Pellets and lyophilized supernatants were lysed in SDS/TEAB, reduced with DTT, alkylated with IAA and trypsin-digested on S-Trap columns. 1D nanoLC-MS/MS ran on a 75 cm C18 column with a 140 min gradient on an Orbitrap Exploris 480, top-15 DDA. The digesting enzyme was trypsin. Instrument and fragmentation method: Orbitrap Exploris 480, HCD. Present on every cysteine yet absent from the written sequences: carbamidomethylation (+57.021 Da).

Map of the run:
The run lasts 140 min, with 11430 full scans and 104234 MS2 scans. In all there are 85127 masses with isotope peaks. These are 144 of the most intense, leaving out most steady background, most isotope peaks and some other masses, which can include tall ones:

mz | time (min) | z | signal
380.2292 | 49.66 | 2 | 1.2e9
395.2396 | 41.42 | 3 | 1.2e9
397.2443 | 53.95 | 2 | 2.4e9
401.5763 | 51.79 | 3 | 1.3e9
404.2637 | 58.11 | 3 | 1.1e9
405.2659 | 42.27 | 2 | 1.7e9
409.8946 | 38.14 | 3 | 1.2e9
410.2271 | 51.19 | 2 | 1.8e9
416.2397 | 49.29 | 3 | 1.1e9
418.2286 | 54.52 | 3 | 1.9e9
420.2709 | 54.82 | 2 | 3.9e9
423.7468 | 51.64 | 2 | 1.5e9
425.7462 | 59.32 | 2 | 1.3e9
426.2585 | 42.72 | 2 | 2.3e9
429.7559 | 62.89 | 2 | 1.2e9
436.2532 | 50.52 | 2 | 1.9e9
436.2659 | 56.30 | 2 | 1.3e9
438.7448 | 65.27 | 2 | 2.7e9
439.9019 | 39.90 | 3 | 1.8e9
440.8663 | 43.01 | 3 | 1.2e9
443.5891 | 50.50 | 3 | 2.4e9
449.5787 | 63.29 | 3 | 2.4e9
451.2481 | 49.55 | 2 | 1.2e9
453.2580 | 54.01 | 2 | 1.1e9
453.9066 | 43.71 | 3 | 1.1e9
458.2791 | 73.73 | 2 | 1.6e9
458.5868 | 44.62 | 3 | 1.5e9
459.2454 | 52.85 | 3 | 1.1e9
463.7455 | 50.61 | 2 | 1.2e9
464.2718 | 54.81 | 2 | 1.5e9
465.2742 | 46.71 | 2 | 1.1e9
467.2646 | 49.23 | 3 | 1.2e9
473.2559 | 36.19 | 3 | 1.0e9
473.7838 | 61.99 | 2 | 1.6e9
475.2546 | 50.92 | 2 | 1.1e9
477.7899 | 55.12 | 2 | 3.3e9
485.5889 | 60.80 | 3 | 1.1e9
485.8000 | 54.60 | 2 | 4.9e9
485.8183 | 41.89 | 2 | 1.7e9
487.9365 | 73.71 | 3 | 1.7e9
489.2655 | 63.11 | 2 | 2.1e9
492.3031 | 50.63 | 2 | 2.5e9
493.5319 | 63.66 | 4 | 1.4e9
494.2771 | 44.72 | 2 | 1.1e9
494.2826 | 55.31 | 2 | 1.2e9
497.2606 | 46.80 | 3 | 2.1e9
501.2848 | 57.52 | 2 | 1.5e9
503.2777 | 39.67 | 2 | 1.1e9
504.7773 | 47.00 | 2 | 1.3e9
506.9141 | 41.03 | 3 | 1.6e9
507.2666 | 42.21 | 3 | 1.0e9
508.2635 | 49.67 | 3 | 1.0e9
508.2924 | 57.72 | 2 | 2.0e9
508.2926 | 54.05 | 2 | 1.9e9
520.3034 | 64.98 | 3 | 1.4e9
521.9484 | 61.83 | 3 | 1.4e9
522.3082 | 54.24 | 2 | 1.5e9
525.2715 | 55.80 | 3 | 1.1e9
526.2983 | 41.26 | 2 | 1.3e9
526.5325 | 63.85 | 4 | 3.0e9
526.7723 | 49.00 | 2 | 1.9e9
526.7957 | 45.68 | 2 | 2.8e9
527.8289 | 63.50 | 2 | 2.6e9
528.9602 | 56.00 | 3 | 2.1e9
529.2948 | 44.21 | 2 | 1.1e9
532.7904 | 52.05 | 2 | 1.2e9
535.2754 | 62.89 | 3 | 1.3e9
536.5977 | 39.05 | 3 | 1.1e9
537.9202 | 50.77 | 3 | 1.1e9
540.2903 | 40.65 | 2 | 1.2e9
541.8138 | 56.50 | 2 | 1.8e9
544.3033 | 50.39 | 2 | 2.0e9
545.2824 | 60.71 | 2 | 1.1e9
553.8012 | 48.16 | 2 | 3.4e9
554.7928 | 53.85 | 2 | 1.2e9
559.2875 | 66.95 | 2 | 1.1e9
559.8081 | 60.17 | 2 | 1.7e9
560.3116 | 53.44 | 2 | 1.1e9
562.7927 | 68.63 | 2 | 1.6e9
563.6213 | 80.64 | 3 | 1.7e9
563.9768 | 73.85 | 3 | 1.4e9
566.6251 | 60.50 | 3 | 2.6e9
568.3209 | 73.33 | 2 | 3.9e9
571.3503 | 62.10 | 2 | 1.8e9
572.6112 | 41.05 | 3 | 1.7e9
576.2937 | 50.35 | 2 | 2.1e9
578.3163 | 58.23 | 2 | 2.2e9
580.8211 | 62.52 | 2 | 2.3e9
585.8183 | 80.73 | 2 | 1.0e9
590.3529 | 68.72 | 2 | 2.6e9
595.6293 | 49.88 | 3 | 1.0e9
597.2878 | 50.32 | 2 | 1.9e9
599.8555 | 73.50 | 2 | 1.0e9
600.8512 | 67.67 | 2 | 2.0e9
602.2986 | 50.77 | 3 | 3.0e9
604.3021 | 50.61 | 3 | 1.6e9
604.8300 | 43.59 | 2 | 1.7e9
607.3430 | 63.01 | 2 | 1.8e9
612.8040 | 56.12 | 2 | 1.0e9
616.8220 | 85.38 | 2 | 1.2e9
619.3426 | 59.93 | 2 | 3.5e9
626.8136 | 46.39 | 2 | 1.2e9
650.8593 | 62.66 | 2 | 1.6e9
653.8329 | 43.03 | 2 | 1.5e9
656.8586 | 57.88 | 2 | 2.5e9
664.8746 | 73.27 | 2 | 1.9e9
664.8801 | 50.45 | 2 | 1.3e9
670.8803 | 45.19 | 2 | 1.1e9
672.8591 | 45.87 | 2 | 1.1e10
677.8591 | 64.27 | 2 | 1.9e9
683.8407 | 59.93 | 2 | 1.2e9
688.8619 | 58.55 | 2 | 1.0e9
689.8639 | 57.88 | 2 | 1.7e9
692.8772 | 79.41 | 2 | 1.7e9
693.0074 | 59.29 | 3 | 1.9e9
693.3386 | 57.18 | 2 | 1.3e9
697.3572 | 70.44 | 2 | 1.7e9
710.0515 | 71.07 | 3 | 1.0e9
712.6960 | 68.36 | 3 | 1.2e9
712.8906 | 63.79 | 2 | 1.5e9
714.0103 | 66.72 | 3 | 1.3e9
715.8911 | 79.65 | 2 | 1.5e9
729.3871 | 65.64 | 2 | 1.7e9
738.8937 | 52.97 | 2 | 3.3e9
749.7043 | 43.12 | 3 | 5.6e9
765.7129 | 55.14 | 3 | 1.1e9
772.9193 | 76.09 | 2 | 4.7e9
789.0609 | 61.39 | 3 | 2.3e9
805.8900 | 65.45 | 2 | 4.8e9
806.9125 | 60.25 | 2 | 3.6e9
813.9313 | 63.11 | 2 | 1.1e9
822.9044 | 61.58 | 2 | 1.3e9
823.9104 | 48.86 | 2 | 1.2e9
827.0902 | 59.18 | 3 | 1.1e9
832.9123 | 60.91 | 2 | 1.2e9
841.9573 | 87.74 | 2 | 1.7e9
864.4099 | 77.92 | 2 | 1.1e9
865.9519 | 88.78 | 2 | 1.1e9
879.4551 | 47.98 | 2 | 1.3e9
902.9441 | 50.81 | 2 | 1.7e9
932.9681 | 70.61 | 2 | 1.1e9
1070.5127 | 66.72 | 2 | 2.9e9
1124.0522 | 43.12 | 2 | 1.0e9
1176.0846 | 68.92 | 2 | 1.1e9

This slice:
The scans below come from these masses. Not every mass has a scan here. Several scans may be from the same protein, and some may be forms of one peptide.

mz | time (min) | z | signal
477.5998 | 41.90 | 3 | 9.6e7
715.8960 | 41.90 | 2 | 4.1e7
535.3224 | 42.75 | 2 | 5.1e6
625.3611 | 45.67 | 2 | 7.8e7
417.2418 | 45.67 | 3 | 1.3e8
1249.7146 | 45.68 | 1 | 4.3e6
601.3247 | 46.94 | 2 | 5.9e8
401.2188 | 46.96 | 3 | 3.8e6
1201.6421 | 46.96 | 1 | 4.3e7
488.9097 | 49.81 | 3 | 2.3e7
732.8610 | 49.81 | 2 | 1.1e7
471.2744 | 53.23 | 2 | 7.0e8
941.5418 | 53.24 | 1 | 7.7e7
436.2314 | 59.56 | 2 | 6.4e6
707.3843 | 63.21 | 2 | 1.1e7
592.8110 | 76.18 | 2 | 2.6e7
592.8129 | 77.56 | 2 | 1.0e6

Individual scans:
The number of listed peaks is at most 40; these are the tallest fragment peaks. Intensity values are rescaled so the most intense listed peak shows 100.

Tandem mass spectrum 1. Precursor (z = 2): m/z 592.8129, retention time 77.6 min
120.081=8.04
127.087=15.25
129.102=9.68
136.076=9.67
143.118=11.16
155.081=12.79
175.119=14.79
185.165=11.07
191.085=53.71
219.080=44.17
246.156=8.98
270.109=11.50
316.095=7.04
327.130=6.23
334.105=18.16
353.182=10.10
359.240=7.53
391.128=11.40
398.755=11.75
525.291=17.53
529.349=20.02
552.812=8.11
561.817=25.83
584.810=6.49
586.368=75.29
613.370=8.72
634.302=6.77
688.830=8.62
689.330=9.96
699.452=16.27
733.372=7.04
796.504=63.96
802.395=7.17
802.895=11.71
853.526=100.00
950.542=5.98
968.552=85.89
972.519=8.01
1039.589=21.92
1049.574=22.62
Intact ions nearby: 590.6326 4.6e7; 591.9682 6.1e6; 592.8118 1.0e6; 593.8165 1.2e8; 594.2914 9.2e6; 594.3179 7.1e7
Peak assignments: y6 at 634.302; y7 at 733.372; b3 at 353.182; y1-H2O at 129.102
Possible identities:
1. [-17.0265]-QIQVVAEDATK [90%]

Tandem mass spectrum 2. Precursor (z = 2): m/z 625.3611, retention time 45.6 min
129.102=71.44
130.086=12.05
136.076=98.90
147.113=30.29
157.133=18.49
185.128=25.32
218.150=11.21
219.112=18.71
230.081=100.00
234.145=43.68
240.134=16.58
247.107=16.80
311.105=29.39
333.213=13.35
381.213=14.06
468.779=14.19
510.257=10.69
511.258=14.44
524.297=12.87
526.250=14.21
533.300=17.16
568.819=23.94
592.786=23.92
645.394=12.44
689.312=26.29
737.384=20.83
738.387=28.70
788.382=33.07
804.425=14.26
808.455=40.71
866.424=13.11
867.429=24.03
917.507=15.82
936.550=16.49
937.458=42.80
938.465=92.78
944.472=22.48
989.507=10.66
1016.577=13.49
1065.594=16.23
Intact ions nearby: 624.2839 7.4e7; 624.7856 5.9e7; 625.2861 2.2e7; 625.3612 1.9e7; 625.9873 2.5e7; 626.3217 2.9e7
Peak assignments: y1 at 147.113; y2 at 234.145; y3 at 333.213; y6 at 645.394; y7 at 808.455; y8 at 936.550; y8++ at 468.779; y9 at 1065.594; y9++ at 533.300; y10++ at 568.819; b2 at 185.128; b7 at 804.425; b8 at 917.507; b9 at 1016.577; y1-H2O at 129.102; y1-NH3 at 130.086; y9-H2O++ at 524.297; a2 at 157.133; Imm-Y at 136.076
Possible identities:
1. LAEKYQALVSK [99%]
Further peaks fit a co-eluting peptide: YM[+15.9949]AEGAVEYAK, 2+, precursor 624.28. Ions: y2 at 218.150; b2 at 311.105; y3 at 381.213; y4 at 510.257; y7 at 737.384; y8 at 866.424; y9 at 937.458

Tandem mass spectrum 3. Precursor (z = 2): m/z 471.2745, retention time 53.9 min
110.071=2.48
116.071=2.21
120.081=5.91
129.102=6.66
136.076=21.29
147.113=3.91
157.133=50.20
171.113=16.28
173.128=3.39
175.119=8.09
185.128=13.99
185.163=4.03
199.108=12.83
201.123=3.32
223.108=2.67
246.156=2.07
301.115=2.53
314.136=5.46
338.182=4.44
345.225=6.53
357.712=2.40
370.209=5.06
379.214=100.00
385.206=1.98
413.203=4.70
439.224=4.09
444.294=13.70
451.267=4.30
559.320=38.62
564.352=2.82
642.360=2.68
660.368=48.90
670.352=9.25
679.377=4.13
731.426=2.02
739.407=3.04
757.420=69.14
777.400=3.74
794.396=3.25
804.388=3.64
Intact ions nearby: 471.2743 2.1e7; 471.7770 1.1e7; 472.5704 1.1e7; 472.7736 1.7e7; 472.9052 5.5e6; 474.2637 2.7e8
Peak assignments: y1 at 175.119; y2 at 246.156; y3 at 345.225; y4 at 444.294; y5 at 559.320; y6 at 660.368; y7 at 757.420; y7++ at 379.214; b2 at 185.128; y6-H2O at 642.360; y7-H2O at 739.407; y7-H2O++ at 370.209; a2 at 157.133; internal VA at 171.113; internal PT at 199.108; internal PTD at 314.136; internal DVVA at 385.206; internal PTDV at 413.203
Possible identities:
1. ALPTDVVAR [99%]

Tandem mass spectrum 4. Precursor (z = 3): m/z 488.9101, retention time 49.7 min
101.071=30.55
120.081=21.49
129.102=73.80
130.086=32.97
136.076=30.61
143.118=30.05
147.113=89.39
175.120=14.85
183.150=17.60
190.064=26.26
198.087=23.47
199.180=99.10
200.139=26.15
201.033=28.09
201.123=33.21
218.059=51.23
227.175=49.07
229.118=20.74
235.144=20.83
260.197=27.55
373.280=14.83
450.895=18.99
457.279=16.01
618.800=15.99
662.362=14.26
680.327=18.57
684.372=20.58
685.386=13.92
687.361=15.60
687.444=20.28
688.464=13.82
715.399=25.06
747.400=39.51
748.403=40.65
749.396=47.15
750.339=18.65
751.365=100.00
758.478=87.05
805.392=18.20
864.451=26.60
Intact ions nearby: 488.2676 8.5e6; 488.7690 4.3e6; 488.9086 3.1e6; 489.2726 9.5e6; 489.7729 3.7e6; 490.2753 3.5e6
Peak assignments: y1 at 147.113; y2 at 260.197; y6 at 749.396; y12+++ at 450.895; y1-H2O at 129.102; y1-NH3 at 130.086; y11-NH3++ at 618.800; Imm-Q at 101.071; Imm-F at 120.081
Possible identities:
1. NPQTGAFDKDMLK [90%]

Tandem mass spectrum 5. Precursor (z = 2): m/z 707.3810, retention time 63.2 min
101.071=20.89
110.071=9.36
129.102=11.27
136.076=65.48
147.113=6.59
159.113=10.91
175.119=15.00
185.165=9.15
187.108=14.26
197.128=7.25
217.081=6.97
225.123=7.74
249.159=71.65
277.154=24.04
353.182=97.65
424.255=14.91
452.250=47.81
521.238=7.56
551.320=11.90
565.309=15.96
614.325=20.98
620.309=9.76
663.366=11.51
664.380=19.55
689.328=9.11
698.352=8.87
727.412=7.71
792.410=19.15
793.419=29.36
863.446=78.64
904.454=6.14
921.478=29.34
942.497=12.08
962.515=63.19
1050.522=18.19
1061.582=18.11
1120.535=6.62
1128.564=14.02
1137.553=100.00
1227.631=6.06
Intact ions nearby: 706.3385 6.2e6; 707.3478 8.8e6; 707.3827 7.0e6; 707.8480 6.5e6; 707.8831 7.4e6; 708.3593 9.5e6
Relative to scan 1, the neutral mass is about 229.14 Da heavier. Recurring here: scan 1's b3. Shifted by that mass: scan 1's y6 to 863.446 (y8 here), y7 to 962.515 (y9 here).
Peak assignments: y1 at 147.113; y6 at 663.366; y7 at 792.410; y8 at 863.446; y9 at 962.515; y10 at 1061.582; b2 at 225.123; b3 at 353.182; b4 at 452.250; b5 at 551.320; y1-H2O at 129.102; a2 at 197.128; a4 at 424.255; Imm-Q at 101.071
Possible identities:
1. [-17.0265]-QIQVVAEDATKTK [99%]
Further peaks fit a co-eluting peptide: YLSEQEVNYLR, 2+, precursor 707.35. Ions: y1 at 175.119; b2 at 277.154; y4 at 565.309; y5 at 664.380; y6 at 793.419; y7 at 921.478; y8 at 1050.522; y9 at 1137.553

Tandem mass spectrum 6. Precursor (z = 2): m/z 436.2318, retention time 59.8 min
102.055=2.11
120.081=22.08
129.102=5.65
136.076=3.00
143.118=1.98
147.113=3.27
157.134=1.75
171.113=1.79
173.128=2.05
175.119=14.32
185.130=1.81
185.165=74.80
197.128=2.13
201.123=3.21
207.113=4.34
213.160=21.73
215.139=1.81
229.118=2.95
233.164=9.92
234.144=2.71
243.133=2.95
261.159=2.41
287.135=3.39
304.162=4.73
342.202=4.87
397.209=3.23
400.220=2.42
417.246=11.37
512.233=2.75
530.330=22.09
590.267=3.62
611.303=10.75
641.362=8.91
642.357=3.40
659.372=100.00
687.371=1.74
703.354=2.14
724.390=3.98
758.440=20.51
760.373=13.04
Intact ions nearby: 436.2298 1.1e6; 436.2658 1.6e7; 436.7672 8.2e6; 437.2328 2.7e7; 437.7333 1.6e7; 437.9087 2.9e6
Peak assignments: y1 at 147.113; y2 at 234.144; y3 at 397.209; y4 at 512.233; y5 at 611.303; y6 at 724.390; b2 at 261.159; y1-H2O at 129.102; a2 at 233.164; Imm-F at 120.081; Imm-Y at 136.076
Possible identities:
1. FLVDYSK [99%]
Further peaks fit a co-eluting peptide: LVEIIER, 2+, precursor 436.27. Ions: y1 at 175.119; b2 at 213.160; y2 at 304.162; b3 at 342.202; y3 at 417.246; y4 at 530.330; y5 at 659.372; y6 at 758.440

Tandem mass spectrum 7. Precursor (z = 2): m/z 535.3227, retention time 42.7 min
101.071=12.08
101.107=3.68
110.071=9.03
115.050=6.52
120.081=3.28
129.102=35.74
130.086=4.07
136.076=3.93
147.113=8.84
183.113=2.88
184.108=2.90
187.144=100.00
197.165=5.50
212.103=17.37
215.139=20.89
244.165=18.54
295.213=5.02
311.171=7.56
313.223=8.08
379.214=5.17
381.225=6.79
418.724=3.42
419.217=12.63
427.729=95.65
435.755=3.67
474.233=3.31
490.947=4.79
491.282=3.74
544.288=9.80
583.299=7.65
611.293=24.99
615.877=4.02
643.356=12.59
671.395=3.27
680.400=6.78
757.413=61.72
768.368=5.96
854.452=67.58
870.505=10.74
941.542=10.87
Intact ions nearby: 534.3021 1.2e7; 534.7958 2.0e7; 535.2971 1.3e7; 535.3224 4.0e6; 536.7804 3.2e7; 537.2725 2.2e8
Against scan 3, this peptide measures about 128.10 Da heavier. Shared peaks include scan 3's y7 and y7++. Moved by the same mass: scan 3's b2 to 313.223 (b3 here).
Peak assignments: y7 at 757.413; y7++ at 379.214; y8 at 870.505; y8++ at 435.755; y9 at 941.542; b3 at 313.223; b2-NH3 at 183.113; b3-H2O at 295.213; a1 at 101.107
Possible identities:
1. KALPTDVVAR [65%]

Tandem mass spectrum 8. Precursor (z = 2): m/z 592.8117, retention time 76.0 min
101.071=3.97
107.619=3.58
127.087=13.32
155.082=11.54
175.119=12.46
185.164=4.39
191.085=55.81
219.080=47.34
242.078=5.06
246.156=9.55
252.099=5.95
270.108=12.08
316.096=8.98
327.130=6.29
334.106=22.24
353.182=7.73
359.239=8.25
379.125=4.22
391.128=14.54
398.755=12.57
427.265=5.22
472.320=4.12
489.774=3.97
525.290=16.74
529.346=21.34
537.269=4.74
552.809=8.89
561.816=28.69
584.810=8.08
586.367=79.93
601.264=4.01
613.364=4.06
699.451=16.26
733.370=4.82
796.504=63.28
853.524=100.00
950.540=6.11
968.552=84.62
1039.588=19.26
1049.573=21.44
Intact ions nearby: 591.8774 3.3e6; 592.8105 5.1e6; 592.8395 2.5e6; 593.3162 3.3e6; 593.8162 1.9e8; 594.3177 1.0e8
Peak assignments: y7 at 733.370; b3 at 353.182; Imm-Q at 101.071
Possible identities:
1. [-17.0265]-QIQVVAEDATK [60%]

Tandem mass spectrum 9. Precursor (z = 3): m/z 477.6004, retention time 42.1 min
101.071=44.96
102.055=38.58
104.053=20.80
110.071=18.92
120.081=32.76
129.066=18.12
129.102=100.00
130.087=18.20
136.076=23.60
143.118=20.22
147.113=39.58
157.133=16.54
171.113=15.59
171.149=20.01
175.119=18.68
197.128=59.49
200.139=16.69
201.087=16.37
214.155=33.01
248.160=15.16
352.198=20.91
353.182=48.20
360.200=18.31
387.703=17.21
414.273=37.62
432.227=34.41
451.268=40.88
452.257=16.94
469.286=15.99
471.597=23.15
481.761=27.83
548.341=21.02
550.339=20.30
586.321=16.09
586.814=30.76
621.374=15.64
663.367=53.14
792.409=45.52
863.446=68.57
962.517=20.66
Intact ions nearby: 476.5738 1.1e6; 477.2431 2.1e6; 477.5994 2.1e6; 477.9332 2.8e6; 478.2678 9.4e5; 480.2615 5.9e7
Against scan 5, this peptide measures about 17.03 Da heavier. Recurring here: that scan's y1, y6, y7, y8 and y9.
Peak assignments: y1 at 147.113; y2 at 248.160; y5 at 548.341; y6 at 663.367; y7 at 792.409; y8 at 863.446; y8++ at 432.227; y9 at 962.517; y9++ at 481.761; y1-H2O at 129.102; y1-NH3 at 130.087; y7-H2O++ at 387.703; y11-H2O++ at 586.321; y11-NH3++ at 586.814; b3-H2O at 352.198; b3-NH3 at 353.182; b4-H2O at 451.268; b5-H2O at 550.339; b6-H2O at 621.374; a1 at 101.071; a2 at 214.155; precursor-H2O+++ at 471.597; internal VA-CO at 143.118; internal VA at 171.113; internal AE at 201.087; Imm-E at 102.055
Possible identities:
1. QIQVVAEDATKTK [99%]

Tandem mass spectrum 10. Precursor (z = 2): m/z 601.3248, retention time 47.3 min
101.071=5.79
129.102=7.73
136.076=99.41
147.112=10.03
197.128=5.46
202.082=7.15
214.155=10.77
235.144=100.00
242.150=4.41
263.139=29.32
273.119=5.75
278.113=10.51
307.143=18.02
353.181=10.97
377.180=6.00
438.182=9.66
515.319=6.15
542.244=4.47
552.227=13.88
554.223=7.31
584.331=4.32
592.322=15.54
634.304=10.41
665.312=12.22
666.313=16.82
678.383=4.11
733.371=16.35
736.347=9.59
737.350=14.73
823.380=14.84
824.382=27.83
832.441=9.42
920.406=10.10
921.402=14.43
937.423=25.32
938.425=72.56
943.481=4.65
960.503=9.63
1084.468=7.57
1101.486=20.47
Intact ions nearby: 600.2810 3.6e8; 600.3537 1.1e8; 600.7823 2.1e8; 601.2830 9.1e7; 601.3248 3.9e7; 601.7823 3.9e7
Relative to scan 9, this peptide measures about 229.14 Da lighter. The peaks in common include that scan's y1. Moved by the same mass: that scan's y8 to 634.304 (y6 here), y9 to 733.371 (y7 here).
Peak assignments: y1 at 147.112; y6 at 634.304; y7 at 733.371; y8 at 832.441; y9 at 960.503; b2 at 242.150; y1-H2O at 129.102; y9-NH3 at 943.481; b3-NH3 at 353.181; a1 at 101.071; a2 at 214.155; precursor-H2O++ at 592.322
Possible identities:
1. QIQVVAEDATK [99%]
Further peaks fit a co-eluting peptide: VYNSALNMCK, 2+, precursor 600.28. Ions: b2 at 263.139; y2 at 307.143; b3 at 377.180; y3 at 438.182; y4 at 552.227; y5 at 665.312; y6 at 736.347; y7 at 823.380; y8 at 937.423

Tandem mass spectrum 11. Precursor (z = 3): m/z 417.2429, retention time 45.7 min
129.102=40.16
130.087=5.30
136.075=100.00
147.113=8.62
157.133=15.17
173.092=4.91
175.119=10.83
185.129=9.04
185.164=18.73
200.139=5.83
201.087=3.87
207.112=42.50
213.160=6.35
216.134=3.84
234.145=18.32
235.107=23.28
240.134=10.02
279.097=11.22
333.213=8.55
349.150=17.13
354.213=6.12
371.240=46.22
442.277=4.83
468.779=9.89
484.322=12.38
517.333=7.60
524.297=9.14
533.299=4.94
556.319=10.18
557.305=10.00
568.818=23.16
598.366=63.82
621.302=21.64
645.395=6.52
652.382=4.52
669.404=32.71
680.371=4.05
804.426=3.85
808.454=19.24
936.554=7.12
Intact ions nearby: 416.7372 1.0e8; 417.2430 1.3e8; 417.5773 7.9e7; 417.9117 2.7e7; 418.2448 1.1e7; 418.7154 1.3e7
Same neutral mass as scan 2, at another charge and at about the same time. Recurring here: scan 2's y2, y3, y6, y7, y8, y8++, y9++ and y10++.
Peak assignments: y1 at 147.113; y2 at 234.145; y3 at 333.213; y5 at 517.333; y6 at 645.395; y7 at 808.454; y8 at 936.554; y8++ at 468.779; y9++ at 533.299; y10++ at 568.818; b2 at 185.129; b7 at 804.426; y1-H2O at 129.102; y1-NH3 at 130.087; y2-H2O at 216.134; y9-H2O++ at 524.297; a2 at 157.133; Imm-Y at 136.075
Possible identities:
1. LAEKYQALVSK [99%]
Further peaks fit a co-eluting peptide: YANIPVR, 2+, precursor 416.74. Ions: y1 at 175.119; b2 at 235.107; b3 at 349.150; y3 at 371.240; y4 at 484.322; y5 at 598.366; y6 at 669.404

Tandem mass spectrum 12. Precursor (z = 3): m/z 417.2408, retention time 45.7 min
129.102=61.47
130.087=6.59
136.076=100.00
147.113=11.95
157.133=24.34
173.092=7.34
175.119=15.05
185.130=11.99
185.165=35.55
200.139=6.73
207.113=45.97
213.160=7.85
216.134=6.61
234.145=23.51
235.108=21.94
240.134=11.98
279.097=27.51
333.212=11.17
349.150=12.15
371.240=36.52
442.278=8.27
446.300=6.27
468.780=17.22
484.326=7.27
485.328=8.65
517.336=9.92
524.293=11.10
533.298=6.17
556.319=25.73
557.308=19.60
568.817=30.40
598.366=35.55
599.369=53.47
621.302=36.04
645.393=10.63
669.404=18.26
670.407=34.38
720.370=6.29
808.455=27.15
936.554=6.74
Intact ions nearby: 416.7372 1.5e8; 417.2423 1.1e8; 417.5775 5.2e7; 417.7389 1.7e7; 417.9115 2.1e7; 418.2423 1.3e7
The same precursor as scan 11 and at about the same time. Shared peaks include that scan's y3, y5, y6, y7, y8, y8++, y9++ and y10++.
Peak assignments: y1 at 147.113; y2 at 234.145; y3 at 333.212; y4 at 446.300; y5 at 517.336; y6 at 645.393; y7 at 808.455; y8 at 936.554; y8++ at 468.780; y9++ at 533.298; y10++ at 568.817; b2 at 185.130; y1-H2O at 129.102; y1-NH3 at 130.087; y2-H2O at 216.134; y9-H2O++ at 524.293; a2 at 157.133; Imm-Y at 136.076
Possible identities:
1. LAEKYQALVSK [90%]
Further peaks fit a co-eluting peptide: YANIPVR, 2+, precursor 416.74. Ions: y1 at 175.119; b2 at 235.108; b3 at 349.150; y3 at 371.240; y4 at 484.326; y5 at 598.366; y6 at 669.404

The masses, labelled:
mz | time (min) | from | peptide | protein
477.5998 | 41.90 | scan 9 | QIQVVAEDATKTK | Peptidylprolyl isomerase (A0AAQ0LQM7)
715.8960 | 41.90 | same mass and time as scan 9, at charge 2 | QIQVVAEDATKTK | Peptidylprolyl isomerase (A0AAQ0LQM7)
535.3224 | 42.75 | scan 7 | KALPTDVVAR (uncertain) | Peptidylprolyl isomerase (A0AAQ0LQM7), if the peptide is right
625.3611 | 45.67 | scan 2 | LAEKYQALVSK | Peptidylprolyl isomerase (A0AAQ0LQM7)
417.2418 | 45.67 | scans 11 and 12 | LAEKYQALVSK | Peptidylprolyl isomerase (A0AAQ0LQM7)
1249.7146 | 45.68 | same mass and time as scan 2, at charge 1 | LAEKYQALVSK | Peptidylprolyl isomerase (A0AAQ0LQM7)
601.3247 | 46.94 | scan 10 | QIQVVAEDATK | Peptidylprolyl isomerase (A0AAQ0LQM7)
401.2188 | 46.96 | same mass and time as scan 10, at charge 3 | QIQVVAEDATK | Peptidylprolyl isomerase (A0AAQ0LQM7)
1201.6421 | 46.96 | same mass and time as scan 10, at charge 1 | QIQVVAEDATK | Peptidylprolyl isomerase (A0AAQ0LQM7)
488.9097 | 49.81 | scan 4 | NPQTGAFDKDMLK | Peptidylprolyl isomerase (A0AAQ0LQM7)
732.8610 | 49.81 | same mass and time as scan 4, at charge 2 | NPQTGAFDKDMLK | Peptidylprolyl isomerase (A0AAQ0LQM7)
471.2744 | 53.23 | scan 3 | ALPTDVVAR | Peptidylprolyl isomerase (A0AAQ0LQM7)
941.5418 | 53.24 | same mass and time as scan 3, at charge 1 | ALPTDVVAR | Peptidylprolyl isomerase (A0AAQ0LQM7)
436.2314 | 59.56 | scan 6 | FLVDYSK | Peptidylprolyl isomerase (A0AAQ0LQM7)
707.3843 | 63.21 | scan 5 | [-17.0265]-QIQVVAEDATKTK | Peptidylprolyl isomerase (A0AAQ0LQM7)
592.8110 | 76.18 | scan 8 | [-17.0265]-QIQVVAEDATK (uncertain) | Peptidylprolyl isomerase (A0AAQ0LQM7), if the peptide is right
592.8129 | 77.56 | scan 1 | [-17.0265]-QIQVVAEDATK | Peptidylprolyl isomerase (A0AAQ0LQM7)

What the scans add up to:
- Scans 1, 2, 3, 4, 5, 6, 9, 10, 11 and 12: 6 peptides of Peptidylprolyl isomerase (DWX27_04350, A0AAQ0LQM7, Bacteroides intestinalis). These scans cover residues 132-144, 146-152, 185-195, 316-324 and 364-376 of its 712 residues. Scans 7 and 8 may belong here too.